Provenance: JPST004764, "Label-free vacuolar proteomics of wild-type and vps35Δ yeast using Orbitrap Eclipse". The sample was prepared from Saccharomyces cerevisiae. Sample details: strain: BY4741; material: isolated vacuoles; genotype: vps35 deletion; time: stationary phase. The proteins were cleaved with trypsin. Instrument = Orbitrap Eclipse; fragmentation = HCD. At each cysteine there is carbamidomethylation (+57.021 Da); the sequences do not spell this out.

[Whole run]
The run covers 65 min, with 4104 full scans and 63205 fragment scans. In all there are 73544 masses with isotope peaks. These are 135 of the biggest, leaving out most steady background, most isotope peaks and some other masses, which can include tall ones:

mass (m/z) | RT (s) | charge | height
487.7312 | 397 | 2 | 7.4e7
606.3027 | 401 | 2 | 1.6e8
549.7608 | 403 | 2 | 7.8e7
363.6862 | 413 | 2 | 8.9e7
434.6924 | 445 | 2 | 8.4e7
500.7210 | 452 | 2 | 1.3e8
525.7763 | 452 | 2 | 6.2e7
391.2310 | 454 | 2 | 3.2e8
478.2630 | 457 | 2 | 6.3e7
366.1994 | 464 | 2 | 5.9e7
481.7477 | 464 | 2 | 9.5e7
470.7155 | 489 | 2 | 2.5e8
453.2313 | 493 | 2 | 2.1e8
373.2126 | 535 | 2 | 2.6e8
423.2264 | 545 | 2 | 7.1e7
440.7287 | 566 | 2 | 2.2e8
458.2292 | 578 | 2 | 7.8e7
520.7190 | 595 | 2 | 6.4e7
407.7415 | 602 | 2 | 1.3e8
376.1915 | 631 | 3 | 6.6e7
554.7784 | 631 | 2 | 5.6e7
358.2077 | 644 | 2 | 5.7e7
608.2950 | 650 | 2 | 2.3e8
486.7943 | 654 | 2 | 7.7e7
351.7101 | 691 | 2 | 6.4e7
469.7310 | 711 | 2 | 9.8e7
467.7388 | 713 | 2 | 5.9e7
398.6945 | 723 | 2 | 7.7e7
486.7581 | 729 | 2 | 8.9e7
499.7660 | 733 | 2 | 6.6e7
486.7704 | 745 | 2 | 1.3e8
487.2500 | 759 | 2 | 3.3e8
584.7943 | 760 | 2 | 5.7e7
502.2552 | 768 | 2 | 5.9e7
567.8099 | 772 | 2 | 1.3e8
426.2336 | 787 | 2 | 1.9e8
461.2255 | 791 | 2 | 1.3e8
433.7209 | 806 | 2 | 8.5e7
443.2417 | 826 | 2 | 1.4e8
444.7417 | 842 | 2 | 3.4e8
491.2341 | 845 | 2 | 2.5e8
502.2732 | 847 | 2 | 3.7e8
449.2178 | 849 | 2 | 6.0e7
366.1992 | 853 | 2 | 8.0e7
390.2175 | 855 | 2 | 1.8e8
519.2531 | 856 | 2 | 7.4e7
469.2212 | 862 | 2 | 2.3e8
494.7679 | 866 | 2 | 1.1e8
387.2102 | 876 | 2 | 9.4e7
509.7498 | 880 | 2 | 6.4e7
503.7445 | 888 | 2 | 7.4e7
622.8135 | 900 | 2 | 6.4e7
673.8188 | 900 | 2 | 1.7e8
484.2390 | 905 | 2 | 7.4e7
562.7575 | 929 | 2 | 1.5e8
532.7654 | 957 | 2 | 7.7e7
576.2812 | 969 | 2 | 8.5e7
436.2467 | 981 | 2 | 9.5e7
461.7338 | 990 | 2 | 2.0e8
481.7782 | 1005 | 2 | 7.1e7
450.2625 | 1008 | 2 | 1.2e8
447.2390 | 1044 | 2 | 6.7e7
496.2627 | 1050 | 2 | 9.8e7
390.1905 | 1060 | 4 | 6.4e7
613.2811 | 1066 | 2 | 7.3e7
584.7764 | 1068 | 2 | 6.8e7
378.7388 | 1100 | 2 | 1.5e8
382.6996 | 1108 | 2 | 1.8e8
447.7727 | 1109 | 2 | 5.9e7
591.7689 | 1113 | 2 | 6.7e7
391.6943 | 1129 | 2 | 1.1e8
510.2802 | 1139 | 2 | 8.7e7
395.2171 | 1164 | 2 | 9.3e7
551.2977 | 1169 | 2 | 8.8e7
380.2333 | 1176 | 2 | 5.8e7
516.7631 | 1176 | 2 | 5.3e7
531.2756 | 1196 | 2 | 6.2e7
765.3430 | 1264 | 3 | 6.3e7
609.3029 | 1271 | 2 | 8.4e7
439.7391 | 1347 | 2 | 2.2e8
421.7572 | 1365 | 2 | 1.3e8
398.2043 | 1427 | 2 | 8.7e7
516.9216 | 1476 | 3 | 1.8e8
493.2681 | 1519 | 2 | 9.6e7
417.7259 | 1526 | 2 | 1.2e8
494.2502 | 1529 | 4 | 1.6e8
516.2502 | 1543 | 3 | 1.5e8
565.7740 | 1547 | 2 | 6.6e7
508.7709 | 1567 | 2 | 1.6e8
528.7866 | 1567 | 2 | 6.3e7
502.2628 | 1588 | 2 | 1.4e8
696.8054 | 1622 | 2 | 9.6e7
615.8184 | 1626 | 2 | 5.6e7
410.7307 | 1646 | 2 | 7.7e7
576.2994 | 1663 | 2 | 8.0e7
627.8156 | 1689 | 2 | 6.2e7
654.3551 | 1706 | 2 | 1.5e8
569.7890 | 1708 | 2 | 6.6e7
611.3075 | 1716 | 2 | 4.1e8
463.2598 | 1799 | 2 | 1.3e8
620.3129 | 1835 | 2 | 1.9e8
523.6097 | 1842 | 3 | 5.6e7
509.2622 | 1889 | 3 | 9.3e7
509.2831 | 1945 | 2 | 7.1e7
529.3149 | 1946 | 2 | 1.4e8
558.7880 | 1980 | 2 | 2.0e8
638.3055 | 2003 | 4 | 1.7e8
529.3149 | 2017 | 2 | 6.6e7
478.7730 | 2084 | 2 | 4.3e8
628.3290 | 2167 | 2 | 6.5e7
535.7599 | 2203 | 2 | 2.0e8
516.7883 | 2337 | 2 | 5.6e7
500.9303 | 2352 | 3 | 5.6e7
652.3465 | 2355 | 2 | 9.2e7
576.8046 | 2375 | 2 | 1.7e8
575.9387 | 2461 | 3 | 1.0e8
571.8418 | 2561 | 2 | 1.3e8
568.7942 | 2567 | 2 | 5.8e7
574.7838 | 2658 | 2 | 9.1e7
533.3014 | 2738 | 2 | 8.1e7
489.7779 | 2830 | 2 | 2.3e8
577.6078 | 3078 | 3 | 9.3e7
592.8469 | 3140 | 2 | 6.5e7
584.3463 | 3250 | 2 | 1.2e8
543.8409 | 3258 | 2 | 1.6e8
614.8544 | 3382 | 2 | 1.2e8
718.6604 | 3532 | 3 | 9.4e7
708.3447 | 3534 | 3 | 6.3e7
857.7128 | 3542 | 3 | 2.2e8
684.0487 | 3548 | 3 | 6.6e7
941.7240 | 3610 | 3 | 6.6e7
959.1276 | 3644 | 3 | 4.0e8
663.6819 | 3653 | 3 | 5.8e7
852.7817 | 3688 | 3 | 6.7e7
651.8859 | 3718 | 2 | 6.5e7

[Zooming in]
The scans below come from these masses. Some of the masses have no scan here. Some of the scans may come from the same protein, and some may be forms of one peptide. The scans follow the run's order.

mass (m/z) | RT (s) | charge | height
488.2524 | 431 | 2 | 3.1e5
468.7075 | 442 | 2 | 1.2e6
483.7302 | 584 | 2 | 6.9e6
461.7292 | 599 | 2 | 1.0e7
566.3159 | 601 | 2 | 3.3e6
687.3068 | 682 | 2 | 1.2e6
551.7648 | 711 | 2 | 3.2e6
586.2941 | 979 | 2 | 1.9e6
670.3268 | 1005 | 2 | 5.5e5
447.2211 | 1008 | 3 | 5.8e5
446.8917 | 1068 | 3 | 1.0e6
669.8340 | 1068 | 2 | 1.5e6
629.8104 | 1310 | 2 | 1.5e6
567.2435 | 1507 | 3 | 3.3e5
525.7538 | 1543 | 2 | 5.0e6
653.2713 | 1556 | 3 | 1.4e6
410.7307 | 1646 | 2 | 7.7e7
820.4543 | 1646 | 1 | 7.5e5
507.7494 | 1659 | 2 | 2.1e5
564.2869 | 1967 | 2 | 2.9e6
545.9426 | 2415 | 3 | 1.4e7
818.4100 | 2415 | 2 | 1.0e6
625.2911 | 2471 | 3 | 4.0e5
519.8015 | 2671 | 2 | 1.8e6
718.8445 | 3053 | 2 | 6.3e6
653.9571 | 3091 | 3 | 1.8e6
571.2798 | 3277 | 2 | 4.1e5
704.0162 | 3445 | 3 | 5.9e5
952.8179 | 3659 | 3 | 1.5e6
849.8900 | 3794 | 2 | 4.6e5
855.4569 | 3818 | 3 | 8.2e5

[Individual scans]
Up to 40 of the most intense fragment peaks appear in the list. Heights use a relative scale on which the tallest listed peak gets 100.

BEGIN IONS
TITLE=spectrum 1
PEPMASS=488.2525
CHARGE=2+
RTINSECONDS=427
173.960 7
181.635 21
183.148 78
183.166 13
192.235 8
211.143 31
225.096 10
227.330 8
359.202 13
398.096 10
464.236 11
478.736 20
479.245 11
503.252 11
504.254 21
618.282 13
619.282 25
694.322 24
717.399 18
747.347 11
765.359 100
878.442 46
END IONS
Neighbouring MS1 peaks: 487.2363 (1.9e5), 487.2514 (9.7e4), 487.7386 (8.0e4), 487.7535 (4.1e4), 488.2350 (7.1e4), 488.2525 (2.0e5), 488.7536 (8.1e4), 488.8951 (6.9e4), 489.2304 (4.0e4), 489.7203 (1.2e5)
Annotated peaks: y4 464.236 | y6 694.322 | y7 765.359 | y8 878.442 | b2 211.143 | y7-H2O 747.347 | a2 183.148 | prec-H2O²⁺ 479.245
Top candidate: PLATESTEK (prob. 99%)

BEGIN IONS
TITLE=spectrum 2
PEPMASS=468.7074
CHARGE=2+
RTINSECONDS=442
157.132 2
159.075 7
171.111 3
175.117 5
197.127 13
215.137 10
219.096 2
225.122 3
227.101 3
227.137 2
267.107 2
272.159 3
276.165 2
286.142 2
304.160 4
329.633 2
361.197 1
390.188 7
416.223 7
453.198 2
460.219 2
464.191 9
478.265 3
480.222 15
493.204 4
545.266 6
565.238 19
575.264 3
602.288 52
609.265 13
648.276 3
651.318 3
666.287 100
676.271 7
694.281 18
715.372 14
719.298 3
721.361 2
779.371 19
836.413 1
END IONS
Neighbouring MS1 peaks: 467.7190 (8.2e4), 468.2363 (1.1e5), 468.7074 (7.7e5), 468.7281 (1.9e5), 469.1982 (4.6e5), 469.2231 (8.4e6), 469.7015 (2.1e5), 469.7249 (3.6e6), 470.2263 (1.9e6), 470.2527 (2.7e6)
Annotated peaks: y1 175.117 | y2 304.160 | y3 464.191 | y4 565.238 | y5 694.281 | y5-H2O 676.271 | b2-H2O 225.122 | a2 215.137
Top candidate: ELETCER (prob. 99%)
Likely also present: SAIGEGM[Oxidation]TR (2+), giving b2 159.075 | b3 272.159 | y2 276.165 | y4 480.222 | y5 609.265 | y6 666.287 | y7 779.371

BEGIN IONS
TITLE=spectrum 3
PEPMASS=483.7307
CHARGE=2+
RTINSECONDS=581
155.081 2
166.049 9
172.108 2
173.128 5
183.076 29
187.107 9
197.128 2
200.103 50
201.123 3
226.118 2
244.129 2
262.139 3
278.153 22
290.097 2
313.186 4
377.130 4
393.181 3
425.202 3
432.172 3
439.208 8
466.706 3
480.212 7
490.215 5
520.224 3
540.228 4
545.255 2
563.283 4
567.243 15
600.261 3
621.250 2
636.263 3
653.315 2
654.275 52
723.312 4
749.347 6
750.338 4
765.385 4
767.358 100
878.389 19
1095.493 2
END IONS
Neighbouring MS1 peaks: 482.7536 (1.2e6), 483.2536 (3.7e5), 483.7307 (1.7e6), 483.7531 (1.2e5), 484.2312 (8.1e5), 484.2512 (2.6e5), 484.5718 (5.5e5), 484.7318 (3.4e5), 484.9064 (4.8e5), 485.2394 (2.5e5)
Annotated peaks: y2 278.153 | y3 393.181 | y4 480.212 | y5 567.243 | y6 654.275 | y7 767.358 | b2 200.103 | b3 313.186 | y6-H2O 636.263 | y7-H2O 749.347 | y7-NH3 750.338 | y8-NH3 878.389 | y8-H2O²⁺ 439.208 | b2-NH3 183.076 | a2 172.108 | int. LS-CO 173.128 | int. LS 201.123 | int. SSD 290.097 | int. SSSD 377.130
Top candidate: AQLSSSDMK (prob. 99%)

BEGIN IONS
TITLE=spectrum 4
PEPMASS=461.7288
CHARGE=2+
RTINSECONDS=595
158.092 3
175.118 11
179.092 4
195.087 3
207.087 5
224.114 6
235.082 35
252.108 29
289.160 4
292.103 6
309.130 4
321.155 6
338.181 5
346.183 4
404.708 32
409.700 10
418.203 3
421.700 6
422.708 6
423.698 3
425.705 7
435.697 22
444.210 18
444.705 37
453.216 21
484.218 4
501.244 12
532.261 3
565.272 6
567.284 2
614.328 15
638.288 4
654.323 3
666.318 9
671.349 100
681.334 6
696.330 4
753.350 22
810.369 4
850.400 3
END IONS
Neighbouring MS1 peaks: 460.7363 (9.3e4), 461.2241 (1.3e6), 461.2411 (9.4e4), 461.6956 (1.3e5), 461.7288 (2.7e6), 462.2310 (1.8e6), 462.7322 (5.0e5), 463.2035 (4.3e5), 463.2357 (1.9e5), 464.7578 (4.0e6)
Annotated peaks: y1 175.118 | y2 338.181 | y3 501.244 | y4 614.328 | y5 671.349 | y6²⁺ 404.708 | b2 252.108 | b3 309.130 | y1-NH3 158.092 | y2-NH3 321.155 | y3-NH3 484.218 | y5-NH3 654.323 | b2-NH3 235.082 | b3-NH3 292.103 | a2 224.114 | prec-NH3²⁺ 453.216 | int. HG 195.087
Top candidate: NHGLYYR (prob. 99%)

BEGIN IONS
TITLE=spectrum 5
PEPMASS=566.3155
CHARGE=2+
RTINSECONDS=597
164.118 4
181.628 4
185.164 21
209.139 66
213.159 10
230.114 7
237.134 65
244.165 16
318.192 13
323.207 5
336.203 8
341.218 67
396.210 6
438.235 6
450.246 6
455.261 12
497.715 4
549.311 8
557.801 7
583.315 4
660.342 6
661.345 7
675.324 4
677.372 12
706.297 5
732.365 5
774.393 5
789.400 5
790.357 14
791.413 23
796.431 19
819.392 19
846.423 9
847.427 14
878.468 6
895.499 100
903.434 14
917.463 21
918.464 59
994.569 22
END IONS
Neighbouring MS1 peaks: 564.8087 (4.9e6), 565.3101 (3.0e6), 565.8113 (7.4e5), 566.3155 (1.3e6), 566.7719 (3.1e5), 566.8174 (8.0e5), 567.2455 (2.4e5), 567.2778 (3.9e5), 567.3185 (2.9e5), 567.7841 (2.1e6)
Annotated peaks: y2 244.165 | y3 341.218 | y4 455.261 | y5 583.315 | y7 796.431 | y8 895.499 | y9 994.569 | b2 237.134 | b3 336.203 | b4 450.246 | b5 549.311 | b6 677.372 | b7 791.413 | b7²⁺ 396.210 | y3-H2O 323.207 | y4-NH3 438.235 | y8-NH3 878.468 | b3-H2O 318.192 | b6-NH3 660.342 | b7-NH3 774.393 | a2 209.139 | prec-NH3²⁺ 557.801
Top candidate: HVVNVQNPPK (prob. 99%)

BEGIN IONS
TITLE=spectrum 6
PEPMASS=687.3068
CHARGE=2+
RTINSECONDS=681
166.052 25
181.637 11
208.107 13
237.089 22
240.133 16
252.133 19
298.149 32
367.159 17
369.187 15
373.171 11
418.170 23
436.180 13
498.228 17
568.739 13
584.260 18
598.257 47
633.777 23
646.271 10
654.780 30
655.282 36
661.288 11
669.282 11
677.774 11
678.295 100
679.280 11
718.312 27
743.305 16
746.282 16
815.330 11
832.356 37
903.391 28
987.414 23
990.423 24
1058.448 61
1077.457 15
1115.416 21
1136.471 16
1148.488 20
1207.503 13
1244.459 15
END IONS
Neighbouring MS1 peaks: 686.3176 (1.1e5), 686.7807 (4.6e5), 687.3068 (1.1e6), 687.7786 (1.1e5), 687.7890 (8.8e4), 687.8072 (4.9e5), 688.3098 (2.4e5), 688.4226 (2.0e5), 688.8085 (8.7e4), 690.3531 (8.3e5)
Annotated peaks: y3 298.149 | y4 369.187 | y5 498.228 | y6 661.288 | y7 718.312 | y8 832.356 | y9 903.391 | y10 990.423 | y11 1077.457 | y12 1148.488 | y8-NH3 815.330 | b2-H2O 208.107 | b4-NH3 367.159 | b10-H2O 987.414 | b11-H2O 1058.448 | b12-H2O²⁺ 598.257 | b13-H2O²⁺ 633.777 | prec-H2O²⁺ 678.295
Top candidate: QPASSANGYEAHAA (prob. 99%)

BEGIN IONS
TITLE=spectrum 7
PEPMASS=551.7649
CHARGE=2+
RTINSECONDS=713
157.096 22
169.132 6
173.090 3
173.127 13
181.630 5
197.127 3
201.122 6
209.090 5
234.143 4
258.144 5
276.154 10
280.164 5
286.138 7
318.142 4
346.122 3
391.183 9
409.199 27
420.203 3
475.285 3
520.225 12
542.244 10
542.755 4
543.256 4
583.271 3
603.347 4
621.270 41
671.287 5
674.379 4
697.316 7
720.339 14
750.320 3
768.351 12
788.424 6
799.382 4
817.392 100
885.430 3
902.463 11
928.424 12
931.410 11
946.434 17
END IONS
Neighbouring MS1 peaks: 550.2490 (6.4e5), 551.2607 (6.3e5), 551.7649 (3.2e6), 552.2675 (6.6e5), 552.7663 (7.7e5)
Annotated peaks: y2 276.154 | y3 391.183 | y4 520.225 | y5 621.270 | y6 720.339 | y7 817.392 | y7²⁺ 409.199 | y8 946.434 | b2 157.096 | b3 286.138 | y7-H2O 799.382 | y8-H2O 928.424 | a3 258.144 | prec-H2O²⁺ 542.755 | prec-NH3²⁺ 543.256 | int. PV-CO 169.132 | int. VT-CO 173.127 | int. PV 197.127 | int. VT 201.122 | int. TED 346.122 | int. PVTED 542.244 | int. PVTEDE 671.287
Top candidate: GVEPVTEDEK (prob. 99%)

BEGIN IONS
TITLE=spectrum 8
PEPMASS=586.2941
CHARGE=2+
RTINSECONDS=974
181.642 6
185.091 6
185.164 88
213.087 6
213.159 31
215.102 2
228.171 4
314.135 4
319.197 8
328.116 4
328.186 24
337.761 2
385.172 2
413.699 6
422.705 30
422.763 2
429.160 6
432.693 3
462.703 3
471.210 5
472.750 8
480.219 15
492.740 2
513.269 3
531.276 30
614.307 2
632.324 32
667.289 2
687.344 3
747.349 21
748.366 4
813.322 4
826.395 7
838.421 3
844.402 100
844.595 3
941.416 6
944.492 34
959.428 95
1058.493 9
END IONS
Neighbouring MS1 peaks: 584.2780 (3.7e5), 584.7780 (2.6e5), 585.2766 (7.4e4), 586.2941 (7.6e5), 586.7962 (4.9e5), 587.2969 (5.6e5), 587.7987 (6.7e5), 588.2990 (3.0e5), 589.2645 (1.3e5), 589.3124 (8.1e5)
Annotated peaks: y3 319.197 | y5 531.276 | y6 632.324 | y7 747.349 | y8 844.402 | y8²⁺ 422.705 | y9 959.428 | y9²⁺ 480.219 | y10 1058.493 | b2 213.159 | b3 328.186 | y5-H2O 513.269 | y6-H2O 614.307 | y8-H2O 826.395 | y8-H2O²⁺ 413.699 | y9-H2O 941.416 | y9-H2O²⁺ 471.210 | a2 185.164 | int. DP-CO 185.091 | int. DP 213.087 | int. VD 215.102 | int. PDT 314.135 | int. DPD 328.116 | int. PDTA 385.172 | int. DPDT 429.160
Top candidate: LVDPDTPDTAK (prob. 99%)

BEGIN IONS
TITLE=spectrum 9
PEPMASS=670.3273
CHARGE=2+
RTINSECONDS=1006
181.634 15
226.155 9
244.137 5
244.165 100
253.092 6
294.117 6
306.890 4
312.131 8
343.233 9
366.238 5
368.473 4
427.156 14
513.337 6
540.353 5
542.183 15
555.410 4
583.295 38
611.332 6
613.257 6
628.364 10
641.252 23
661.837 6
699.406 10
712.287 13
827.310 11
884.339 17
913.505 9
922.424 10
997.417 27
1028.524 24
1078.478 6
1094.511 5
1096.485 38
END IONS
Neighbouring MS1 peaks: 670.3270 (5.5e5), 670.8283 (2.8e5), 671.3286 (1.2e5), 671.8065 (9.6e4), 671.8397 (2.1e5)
Annotated peaks: y2 244.165 | y3 343.233 | y5 513.337 | y6 628.364 | y7 699.406 | y9 913.505 | y10 1028.524 | y11²⁺ 583.295 | b3 312.131 | b4 427.156 | b5 542.183 | b6 641.252 | b7 712.287 | b8 827.310 | b9 884.339 | b10 997.417 | b11 1096.485 | y2-H2O 226.155 | y6-NH3 611.332 | b3-H2O 294.117 | b11-H2O 1078.478 | a6 613.257 | int. HD 253.092
Top candidate: SSHDDVAN[Deamidated]GIVPK (prob. 99%)

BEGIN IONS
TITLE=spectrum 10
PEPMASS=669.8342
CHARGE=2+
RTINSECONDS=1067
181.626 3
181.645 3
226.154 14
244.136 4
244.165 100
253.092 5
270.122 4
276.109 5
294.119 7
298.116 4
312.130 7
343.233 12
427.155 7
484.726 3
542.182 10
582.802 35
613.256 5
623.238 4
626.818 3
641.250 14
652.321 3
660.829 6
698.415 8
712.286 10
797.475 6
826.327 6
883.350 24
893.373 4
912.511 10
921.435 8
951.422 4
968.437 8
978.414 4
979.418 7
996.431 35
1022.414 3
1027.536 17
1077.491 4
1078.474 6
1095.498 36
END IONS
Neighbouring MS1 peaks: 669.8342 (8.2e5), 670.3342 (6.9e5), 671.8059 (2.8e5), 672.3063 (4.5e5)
Compared with scan 9, the neutral mass is about 0.99 Da lighter. Recurring here: that scan's b3, b4, b5, b6, b7, y2 and y3. Moved by the same mass: that scan's b8 to 826.327, b9 to 883.350, b10 to 996.431, b11 to 1095.498, y7 to 698.415.
Annotated peaks: y2 244.165 | y3 343.233 | y7 698.415 | y9 912.511 | y10 1027.536 | y11²⁺ 582.802 | b3 312.130 | b4 427.155 | b5 542.182 | b6 641.250 | b7 712.286 | b8 826.327 | b9 883.350 | b10 996.431 | b11 1095.498 | y2-H2O 226.154 | b3-H2O 294.119 | b6-H2O 623.238 | b10-H2O 978.414 | b11-H2O 1077.491 | b11-NH3 1078.474 | a6 613.256 | a10 968.437 | prec-H2O²⁺ 660.829 | int. HD 253.092
Top candidate: SSHDDVANGIVPK (prob. 99%)

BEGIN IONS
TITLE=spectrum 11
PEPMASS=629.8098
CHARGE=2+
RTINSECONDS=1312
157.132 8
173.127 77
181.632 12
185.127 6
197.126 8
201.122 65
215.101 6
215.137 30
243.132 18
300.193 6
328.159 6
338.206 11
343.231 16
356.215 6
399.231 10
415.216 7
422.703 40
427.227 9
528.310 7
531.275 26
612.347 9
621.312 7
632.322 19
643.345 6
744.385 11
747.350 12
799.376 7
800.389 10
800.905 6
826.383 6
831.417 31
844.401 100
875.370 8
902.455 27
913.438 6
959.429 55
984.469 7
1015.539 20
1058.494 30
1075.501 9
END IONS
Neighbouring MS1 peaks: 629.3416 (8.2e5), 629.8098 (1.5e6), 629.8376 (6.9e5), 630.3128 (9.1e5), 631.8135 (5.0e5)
Compared with scan 8, the neutral mass is about 87.03 Da heavier. The peaks in common include that scan's y5, y6, y7, y8, y8²⁺, y9 and y10. Shifted by that mass: scan 8's b2 to 300.193 (b3 here), b3 to 415.216 (b4 here).
Annotated peaks: y5 531.275 | y6 632.322 | y7 747.350 | y8 844.401 | y8²⁺ 422.703 | y9 959.429 | y10 1058.494 | b2 201.122 | b3 300.193 | b4 415.216 | y8-H2O 826.383 | a2 173.127 | int. VD 215.101
Top candidate: SLVDPDTPDTAK (prob. 99%)

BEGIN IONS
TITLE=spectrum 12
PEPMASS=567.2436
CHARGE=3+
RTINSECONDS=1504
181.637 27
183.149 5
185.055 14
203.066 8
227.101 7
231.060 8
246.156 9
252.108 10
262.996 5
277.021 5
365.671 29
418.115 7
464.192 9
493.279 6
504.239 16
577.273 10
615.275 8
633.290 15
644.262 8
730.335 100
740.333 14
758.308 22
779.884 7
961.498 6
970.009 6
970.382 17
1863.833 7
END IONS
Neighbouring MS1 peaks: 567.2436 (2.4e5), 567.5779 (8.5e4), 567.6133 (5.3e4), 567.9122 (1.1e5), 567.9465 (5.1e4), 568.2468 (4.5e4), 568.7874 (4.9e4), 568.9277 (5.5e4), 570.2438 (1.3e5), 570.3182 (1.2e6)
Annotated peaks: y2 246.156 | y4 504.239 | y5 633.290 | y6 730.335 | y6²⁺ 365.671 | b2 231.060 | b5 644.262 | b6 758.308 | b8 970.382 | y5-H2O 615.275 | a2 203.066 | int. PE 227.101 | int. HN 252.108
Top candidate: DDYLHNPDPEEEAR (prob. 99%)

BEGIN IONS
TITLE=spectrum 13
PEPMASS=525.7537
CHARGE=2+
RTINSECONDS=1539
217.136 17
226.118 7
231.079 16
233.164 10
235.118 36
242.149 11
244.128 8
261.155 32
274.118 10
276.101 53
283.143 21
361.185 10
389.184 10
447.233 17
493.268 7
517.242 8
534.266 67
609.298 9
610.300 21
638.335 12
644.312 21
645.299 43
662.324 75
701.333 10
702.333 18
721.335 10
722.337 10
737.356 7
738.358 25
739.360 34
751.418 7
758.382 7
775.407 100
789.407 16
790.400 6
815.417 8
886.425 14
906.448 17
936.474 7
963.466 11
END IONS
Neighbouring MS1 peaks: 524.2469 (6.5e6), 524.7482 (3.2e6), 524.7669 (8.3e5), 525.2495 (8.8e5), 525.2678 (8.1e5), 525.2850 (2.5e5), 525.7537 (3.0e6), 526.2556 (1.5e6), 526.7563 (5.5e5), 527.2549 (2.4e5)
Annotated peaks: y2 261.155 | y3 447.233 | y4 534.266 | y5 662.324 | y6 775.407 | y7 906.448 | y8 963.466 | b3 276.101 | b4 389.184 | b5 517.242 | y2-NH3 244.128 | y5-H2O 644.312 | y5-NH3 645.299 | y6-NH3 758.382 | int. LQ 242.149 | int. SW 274.118
Top candidate: SGMLQSWNK (prob. 99%)

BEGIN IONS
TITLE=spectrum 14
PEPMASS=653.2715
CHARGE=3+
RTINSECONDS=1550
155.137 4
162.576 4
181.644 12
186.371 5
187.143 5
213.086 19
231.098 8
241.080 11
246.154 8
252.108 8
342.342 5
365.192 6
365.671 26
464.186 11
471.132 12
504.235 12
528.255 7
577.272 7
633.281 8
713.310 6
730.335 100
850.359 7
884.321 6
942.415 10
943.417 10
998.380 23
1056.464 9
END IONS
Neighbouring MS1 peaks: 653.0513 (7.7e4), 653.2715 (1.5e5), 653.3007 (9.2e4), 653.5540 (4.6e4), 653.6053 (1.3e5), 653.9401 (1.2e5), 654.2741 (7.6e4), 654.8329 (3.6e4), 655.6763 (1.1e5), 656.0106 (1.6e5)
Compared with scan 12, the neutral mass is about 258.08 Da heavier. Shared peaks include scan 12's y2, y4, y5, y6 and y6²⁺.
Annotated peaks: y2 246.154 | y4 504.235 | y5 633.281 | y6 730.335 | y6²⁺ 365.671 | y8 942.415 | y9 1056.464 | y14²⁺ 850.359 | y6-NH3 713.310 | b2-H2O 241.080 | b4-H2O 471.132 | b8-H2O 998.380 | a2 231.098 | int. PD 213.086 | int. HN 252.108 | int. LHN 365.192 | int. HNPD 464.186 | int. YLHN 528.255 | y8+i 943.417
Top candidate: EEDDYLHNPDPEEEAR (prob. 90%)

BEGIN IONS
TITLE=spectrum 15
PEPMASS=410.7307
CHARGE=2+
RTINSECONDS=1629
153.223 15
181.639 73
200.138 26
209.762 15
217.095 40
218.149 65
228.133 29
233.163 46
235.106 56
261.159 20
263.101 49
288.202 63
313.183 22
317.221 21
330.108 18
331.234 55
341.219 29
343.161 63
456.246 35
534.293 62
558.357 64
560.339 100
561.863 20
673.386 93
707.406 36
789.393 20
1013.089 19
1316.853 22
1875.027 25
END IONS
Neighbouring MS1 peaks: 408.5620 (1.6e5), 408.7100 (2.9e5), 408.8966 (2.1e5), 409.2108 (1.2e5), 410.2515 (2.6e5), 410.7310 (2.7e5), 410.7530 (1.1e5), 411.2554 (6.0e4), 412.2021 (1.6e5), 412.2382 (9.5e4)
Annotated peaks: y2 218.149 | y3 331.234 | y5 558.357 | y6 673.386 | b2 263.101 | y2-H2O 200.138 | a2 235.106 | int. QLA 313.183 | int. VQL 341.219 | int. DVQ 343.161 | int. DVQL 456.246
Top candidate: FDVQLAK (prob. 98%)

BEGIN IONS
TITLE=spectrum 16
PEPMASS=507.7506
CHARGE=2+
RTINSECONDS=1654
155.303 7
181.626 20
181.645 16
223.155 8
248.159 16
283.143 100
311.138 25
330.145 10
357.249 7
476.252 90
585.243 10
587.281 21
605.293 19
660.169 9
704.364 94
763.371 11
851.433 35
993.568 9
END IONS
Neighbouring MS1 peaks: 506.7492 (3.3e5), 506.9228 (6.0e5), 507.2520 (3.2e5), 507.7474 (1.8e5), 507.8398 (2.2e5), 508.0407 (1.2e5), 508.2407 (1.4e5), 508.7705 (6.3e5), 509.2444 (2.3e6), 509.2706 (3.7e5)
Annotated peaks: y2 248.159 | y4 476.252 | y5 605.293 | y6 704.364 | y7 851.433 | b2 311.138 | y5-H2O 587.281 | a2 283.143 | int. PMT 330.145
Top candidate: YFVEPMTK (prob. 99%)

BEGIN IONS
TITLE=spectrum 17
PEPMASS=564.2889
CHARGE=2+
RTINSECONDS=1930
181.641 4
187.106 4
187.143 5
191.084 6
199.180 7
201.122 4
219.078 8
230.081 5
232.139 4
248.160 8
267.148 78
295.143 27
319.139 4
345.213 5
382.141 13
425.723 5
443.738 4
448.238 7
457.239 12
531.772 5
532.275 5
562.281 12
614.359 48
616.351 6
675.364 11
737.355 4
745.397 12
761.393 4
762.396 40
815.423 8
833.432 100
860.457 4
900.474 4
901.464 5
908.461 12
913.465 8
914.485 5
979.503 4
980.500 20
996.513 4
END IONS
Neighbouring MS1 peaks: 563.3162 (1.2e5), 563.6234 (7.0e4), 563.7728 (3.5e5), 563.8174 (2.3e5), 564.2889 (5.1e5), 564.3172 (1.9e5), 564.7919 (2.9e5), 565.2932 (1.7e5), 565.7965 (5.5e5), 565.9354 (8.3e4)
Annotated peaks: y2 248.160 | y4 448.238 | y5 562.281 | y6 675.364 | y7 762.396 | y8 833.432 | y9 980.500 | b2 295.143 | y8-H2O 815.423 | a2 267.148 | int. SL 201.122
Top candidate: FFASLNAETK (prob. 99%)
Likely also present: M[Oxidation]AYMPTQLR (2+), giving b2 219.078 | b3 382.141 | y5 614.359 | y6 745.397 | y7 908.461 | y8 979.503

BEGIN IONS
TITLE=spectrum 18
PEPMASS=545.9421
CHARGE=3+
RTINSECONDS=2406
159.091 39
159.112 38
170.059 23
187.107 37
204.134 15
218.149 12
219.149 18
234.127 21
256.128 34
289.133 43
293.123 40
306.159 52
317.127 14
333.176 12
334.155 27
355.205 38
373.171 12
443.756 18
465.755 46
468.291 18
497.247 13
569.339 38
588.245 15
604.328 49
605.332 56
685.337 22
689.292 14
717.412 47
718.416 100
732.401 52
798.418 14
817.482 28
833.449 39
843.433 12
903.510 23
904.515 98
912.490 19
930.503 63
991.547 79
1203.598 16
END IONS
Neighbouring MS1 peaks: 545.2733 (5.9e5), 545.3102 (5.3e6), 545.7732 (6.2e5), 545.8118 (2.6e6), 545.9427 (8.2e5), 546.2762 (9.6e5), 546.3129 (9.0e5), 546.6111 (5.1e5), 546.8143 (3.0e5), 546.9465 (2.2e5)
Annotated peaks: y2 218.149 | y3 355.205 | y4 468.291 | y5 569.339 | y6 732.401 | y7 833.449 | y8 930.503 | y8²⁺ 465.755 | y11 1203.598 | b2 334.155 | y8-H2O 912.490 | a2 306.159 | int. VGDT 373.171 | W immonium 159.091
Top candidate: WFVGDTPTYTIHAK (prob. 99%)

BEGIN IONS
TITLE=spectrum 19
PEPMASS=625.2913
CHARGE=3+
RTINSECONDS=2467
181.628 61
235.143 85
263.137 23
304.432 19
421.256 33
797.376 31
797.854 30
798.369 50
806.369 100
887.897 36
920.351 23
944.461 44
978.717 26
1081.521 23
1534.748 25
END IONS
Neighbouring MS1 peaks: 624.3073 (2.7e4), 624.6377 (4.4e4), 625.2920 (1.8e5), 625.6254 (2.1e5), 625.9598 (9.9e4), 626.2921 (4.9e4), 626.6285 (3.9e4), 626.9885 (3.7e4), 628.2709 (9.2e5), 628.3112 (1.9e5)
Annotated peaks: y3 421.256 | y7 944.461 | y8 1081.521 | y14²⁺ 806.369 | y15²⁺ 887.897 | b2 263.137 | y14-NH3²⁺ 797.854 | a2 235.143
Top candidate: VYSNTGGNHFNFDFVR (prob. 90%)

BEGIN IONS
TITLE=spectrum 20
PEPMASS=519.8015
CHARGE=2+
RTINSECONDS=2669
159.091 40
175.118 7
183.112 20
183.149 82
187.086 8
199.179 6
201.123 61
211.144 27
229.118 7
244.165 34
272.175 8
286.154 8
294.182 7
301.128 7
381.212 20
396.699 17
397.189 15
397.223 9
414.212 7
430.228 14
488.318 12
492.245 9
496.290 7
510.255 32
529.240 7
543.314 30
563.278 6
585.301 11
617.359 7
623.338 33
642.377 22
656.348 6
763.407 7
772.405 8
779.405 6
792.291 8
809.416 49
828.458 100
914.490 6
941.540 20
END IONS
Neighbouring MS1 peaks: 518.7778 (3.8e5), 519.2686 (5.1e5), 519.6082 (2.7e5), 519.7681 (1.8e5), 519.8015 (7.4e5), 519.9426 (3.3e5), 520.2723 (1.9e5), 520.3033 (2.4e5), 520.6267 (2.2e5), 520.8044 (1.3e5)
Annotated peaks: y2 244.165 | y4 430.228 | y5 543.314 | y6 642.377 | y7 828.458 | y8 941.540 | b2 211.144 | b3 397.223 | b4 496.290 | a2 183.149 | int. WV 286.154 | W immonium 159.091
Top candidate: PIWVLGEPK (prob. 99%)

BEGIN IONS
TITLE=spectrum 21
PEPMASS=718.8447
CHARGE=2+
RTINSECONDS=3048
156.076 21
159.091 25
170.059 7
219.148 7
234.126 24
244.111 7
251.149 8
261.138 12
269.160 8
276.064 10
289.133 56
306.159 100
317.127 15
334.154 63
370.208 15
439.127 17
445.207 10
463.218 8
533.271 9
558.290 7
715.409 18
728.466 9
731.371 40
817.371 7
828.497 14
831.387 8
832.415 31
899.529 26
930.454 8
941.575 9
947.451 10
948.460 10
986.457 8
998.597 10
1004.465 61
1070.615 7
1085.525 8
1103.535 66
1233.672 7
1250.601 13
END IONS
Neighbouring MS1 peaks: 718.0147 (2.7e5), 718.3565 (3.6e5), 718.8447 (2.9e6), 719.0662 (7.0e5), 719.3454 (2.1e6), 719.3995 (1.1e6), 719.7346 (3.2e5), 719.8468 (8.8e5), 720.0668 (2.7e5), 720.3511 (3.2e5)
Relative to scan 18, the neutral mass is about 199.13 Da lighter. Recurring here: scan 18's b2. Moved by the same mass: that scan's y3 to 156.076 (y1 here), y4 to 269.160 (y2 here), y5 to 370.208 (y3 here), y6 to 533.271 (y4 here), y8 to 731.371 (y6 here).
Annotated peaks: y1 156.076 | y2 269.160 | y3 370.208 | y4 533.271 | y6 731.371 | y7 832.415 | y8 947.451 | y9 1004.465 | y10 1103.535 | y11 1250.601 | b2 334.154 | y2-H2O 251.149 | y9-H2O 986.457 | y10-H2O 1085.525 | a2 306.159 | int. TPTY 463.218 | W immonium 159.091 | y8+i 948.460
Top candidate: WFVGDTPTYTIH (prob. 99%)

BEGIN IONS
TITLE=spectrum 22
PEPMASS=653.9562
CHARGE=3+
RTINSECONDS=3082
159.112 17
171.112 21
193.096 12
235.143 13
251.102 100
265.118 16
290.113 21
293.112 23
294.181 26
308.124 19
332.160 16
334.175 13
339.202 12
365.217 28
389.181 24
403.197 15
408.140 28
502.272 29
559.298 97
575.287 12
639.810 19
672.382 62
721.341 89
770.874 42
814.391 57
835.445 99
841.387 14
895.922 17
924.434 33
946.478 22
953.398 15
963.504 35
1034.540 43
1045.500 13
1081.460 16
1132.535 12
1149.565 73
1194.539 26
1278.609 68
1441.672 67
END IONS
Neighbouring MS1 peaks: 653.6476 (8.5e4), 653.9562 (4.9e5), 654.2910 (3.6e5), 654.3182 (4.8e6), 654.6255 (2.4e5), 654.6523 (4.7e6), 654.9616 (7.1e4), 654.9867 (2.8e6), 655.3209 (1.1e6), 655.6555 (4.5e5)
Annotated peaks: y7 953.398 | y8 1081.460 | y9 1194.539 | y14²⁺ 841.387 | a2 251.102 | a3 308.124
Top candidate: DYGTDTILQDFHYDEK (prob. 80%)

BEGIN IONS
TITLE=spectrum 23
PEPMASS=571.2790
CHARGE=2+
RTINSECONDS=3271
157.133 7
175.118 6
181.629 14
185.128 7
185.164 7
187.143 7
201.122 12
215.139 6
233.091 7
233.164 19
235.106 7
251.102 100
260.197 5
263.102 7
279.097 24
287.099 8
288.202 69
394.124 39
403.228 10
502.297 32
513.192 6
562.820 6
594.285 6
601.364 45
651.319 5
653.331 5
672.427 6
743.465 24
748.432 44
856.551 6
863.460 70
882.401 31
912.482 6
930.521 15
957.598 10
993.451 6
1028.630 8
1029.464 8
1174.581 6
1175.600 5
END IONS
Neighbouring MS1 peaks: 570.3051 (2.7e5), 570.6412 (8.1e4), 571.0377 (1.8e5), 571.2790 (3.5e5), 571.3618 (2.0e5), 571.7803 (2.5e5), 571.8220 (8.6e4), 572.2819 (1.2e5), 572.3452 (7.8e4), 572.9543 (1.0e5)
Annotated peaks: y1 175.118 | y2 288.202 | y3 403.228 | y4 502.297 | y5 601.364 | y6 748.432 | y7 863.460 | b2 279.097 | b3 394.124 | a2 251.102 | int. DF-CO 235.106 | int. DF 263.102
Top candidate: DYDFVVDLR (prob. 99%)

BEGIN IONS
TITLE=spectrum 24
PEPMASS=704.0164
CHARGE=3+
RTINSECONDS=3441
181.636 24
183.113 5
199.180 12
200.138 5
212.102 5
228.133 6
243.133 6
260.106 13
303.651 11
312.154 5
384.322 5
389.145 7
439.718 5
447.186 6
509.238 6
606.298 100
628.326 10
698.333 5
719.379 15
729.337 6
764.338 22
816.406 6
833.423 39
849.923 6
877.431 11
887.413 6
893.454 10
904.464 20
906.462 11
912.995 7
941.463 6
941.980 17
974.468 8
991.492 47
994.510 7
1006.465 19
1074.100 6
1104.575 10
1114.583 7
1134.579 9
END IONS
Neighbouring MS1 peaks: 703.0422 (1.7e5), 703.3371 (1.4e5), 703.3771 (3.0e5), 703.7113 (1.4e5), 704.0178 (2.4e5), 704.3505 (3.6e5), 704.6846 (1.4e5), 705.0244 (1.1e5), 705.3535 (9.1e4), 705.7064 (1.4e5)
Annotated peaks: y5 606.298 | y5²⁺ 303.651 | y6 719.379 | y7 833.423 | y8 904.464 | y9 991.492 | y10 1104.575 | b2 260.106 | b7 764.338 | b8 877.431 | b9 1006.465 | y7-NH3 816.406 | y9-NH3 974.468 | prec-NH3³⁺ 698.333 | int. NL-CO 200.138 | int. PN 212.102 | int. NL 228.133 | int. LE 243.133
Top candidate: VCFTQGALEISANLPNYGR (prob. 99%)

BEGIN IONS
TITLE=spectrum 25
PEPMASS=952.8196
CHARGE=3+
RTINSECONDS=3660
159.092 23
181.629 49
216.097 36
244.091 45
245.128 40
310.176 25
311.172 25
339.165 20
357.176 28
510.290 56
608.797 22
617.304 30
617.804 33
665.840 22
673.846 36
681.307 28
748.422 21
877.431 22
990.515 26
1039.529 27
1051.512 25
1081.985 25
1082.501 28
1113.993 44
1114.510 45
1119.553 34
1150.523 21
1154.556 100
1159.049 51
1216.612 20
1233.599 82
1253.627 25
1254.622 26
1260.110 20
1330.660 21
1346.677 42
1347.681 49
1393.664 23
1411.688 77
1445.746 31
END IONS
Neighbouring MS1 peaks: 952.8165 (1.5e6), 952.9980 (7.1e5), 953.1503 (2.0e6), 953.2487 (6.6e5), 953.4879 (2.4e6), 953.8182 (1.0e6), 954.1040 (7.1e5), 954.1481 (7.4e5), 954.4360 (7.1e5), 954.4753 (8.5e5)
Annotated peaks: y2 310.176 | y4 510.290 | y9 1039.529 | y10 1154.556 | y11 1253.627 | y13 1411.688 | b2 216.097 | b6 681.307 | b8 877.431 | b9 990.515 | b10 1119.553 | b11 1233.599 | b11²⁺ 617.304 | b12 1346.677 | b12²⁺ 673.846 | b13 1445.746 | b11-NH3²⁺ 608.797 | int. EN 244.091 | int. IEN-H2O 339.165 | int. IEN 357.176 | W immonium 159.092 | b11²⁺+i 617.804 | y11+i 1254.622 | b12+i 1347.681
Top candidate: NTAAWHPVIENLVGTVDDDSLVSIYK (prob. 99%)

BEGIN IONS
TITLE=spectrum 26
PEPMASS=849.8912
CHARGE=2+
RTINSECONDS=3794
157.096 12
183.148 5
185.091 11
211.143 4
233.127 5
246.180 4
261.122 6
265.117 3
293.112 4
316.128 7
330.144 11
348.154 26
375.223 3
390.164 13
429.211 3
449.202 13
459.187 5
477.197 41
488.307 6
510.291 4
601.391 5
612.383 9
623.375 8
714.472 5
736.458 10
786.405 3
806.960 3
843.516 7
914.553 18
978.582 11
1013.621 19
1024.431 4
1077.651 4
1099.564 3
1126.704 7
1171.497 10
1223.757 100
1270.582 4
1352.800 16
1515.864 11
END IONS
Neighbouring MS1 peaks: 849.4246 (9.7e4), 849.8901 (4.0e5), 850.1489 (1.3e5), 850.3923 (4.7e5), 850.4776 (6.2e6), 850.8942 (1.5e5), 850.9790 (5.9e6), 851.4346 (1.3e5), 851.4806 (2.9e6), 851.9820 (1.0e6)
Annotated peaks: y9 1024.431 | y10 1171.497 | b2 316.128 | b3 429.211
Top candidate: WELVFSDEFNAEGR (prob. 90%)
Likely also present: SPYEPIVAELLLEVK (2+), giving b2 185.091 | y2 246.180 | b3 348.154 | y3 375.223 | b4 477.197 | y4 488.307 | y5 601.391 | y6 714.472 | b7 786.405 | y7 843.516 | y8 914.553 | y9 1013.621 | b10 1099.564 | y10 1126.704 | y11 1223.757 | y12 1352.800 | y13 1515.864

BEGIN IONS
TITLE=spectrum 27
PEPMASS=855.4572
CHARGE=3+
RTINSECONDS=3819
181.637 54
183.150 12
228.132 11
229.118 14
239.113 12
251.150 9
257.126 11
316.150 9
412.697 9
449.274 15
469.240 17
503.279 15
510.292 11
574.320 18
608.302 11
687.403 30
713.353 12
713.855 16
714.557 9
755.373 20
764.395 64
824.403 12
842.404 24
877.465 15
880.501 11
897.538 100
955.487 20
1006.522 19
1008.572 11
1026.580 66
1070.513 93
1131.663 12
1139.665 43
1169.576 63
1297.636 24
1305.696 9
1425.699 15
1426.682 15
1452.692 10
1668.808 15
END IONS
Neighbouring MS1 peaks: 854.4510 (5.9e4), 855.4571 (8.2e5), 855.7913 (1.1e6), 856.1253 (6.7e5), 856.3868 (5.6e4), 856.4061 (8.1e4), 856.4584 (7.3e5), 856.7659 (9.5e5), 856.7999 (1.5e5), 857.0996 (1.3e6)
Annotated peaks: y4 503.279 | y5 574.320 | y6 687.403 | y8 897.538 | y8²⁺ 449.274 | y9 1026.580 | y10 1139.665 | b2 251.150 | b5 608.302 | b6 755.373 | b7 842.404 | b8 955.487 | b9 1070.513 | b10 1169.576 | b11 1297.636 | b12 1425.699 | b12²⁺ 713.353 | y9-H2O 1008.572 | b7-H2O²⁺ 412.697 | b8-H2O²⁺ 469.240 | int. VQ 228.132 | int. LD 229.118 | int. QQ 257.126 | int. SLD 316.150 | int. PILAD 510.292 | b12²⁺+i 713.855
Top candidate: HLLEDFSLDVQQIEPILADLQK (prob. 99%)

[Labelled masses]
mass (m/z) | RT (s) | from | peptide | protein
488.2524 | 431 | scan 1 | PLATESTEK | IST2
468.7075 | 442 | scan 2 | ELETCER | ADE2
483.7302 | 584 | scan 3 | AQLSSSDMK | IST2
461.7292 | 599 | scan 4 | NHGLYYR | KRE6
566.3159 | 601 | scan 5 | HVVNVQNPPK | IST2
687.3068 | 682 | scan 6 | QPASSANGYEAHAA | IST2
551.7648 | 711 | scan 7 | GVEPVTEDEK | FCY2
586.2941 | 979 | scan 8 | LVDPDTPDTAK | KRE6
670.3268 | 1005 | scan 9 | SSHDDVAN[Deamidated]GIVPK | IST2
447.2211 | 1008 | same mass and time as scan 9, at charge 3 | SSHDDVAN[Deamidated]GIVPK | IST2
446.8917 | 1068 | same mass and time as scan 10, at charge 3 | SSHDDVANGIVPK | IST2
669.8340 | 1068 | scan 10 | SSHDDVANGIVPK | IST2
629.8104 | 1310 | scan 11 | SLVDPDTPDTAK | KRE6
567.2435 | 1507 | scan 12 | DDYLHNPDPEEEAR | KRE6
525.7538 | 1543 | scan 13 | SGMLQSWNK | KRE6
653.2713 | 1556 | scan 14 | EEDDYLHNPDPEEEAR | KRE6
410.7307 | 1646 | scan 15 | FDVQLAK | SEC14
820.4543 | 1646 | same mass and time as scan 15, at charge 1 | FDVQLAK | SEC14
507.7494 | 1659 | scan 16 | YFVEPMTK | IST2
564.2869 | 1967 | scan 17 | FFASLNAETK | FCY2
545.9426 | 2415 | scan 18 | WFVGDTPTYTIHAK | KRE6
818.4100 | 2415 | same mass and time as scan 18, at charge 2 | WFVGDTPTYTIHAK | KRE6
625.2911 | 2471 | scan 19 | VYSNTGGNHFNFDFVR | UTP22
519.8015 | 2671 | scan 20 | PIWVLGEPK | WTM1
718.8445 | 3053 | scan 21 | WFVGDTPTYTIH | KRE6
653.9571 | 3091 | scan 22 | DYGTDTILQDFHYDEK (uncertain) | SEC14, if the peptide is right
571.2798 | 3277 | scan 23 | DYDFVVDLR | UTP22
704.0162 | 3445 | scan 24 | VCFTQGALEISANLPNYGR | KRE6
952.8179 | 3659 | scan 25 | NTAAWHPVIENLVGTVDDDSLVSIYK | WTM1
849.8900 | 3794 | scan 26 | WELVFSDEFNAEGR | KRE6
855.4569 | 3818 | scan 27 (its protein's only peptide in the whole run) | HLLEDFSLDVQQIEPILADLQK | HUA2 (rests on one peptide)

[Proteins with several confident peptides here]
- Scans 1, 3, 5, 6, 9, 10 and 16: 6 peptides of Increased sodium tolerance protein 2 (IST2, P38250). These scans cover residues 277-284, 410-418, 590-612, 651-664 and 709-717 of its 946 residues.
- Scans 4, 8, 11, 12, 13, 14, 18, 21, 24 and 26: 10 peptides of Beta-glucan synthesis-associated protein KRE6 (KRE6, P32486). These scans cover residues 217-232, 305-316, 326-339, 386-420 and 594-607 of its 720 residues.
- Scans 7 and 17: 2 peptides of Purine-cytosine permease FCY2 (FCY2, P17064). These scans cover residues 63-82 of its 533 residues.
- Scans 19 and 23: 2 peptides of U3 small nucleolar RNA-associated protein 22 (UTP22, P53254). These scans cover residues 599-614 and 1095-1103 of its 1237 residues.
- Scans 20 and 25: 2 peptides of Transcriptional modulator WTM1 (WTM1, Q12363). These scans cover residues 257-265 and 405-430 of its 437 residues.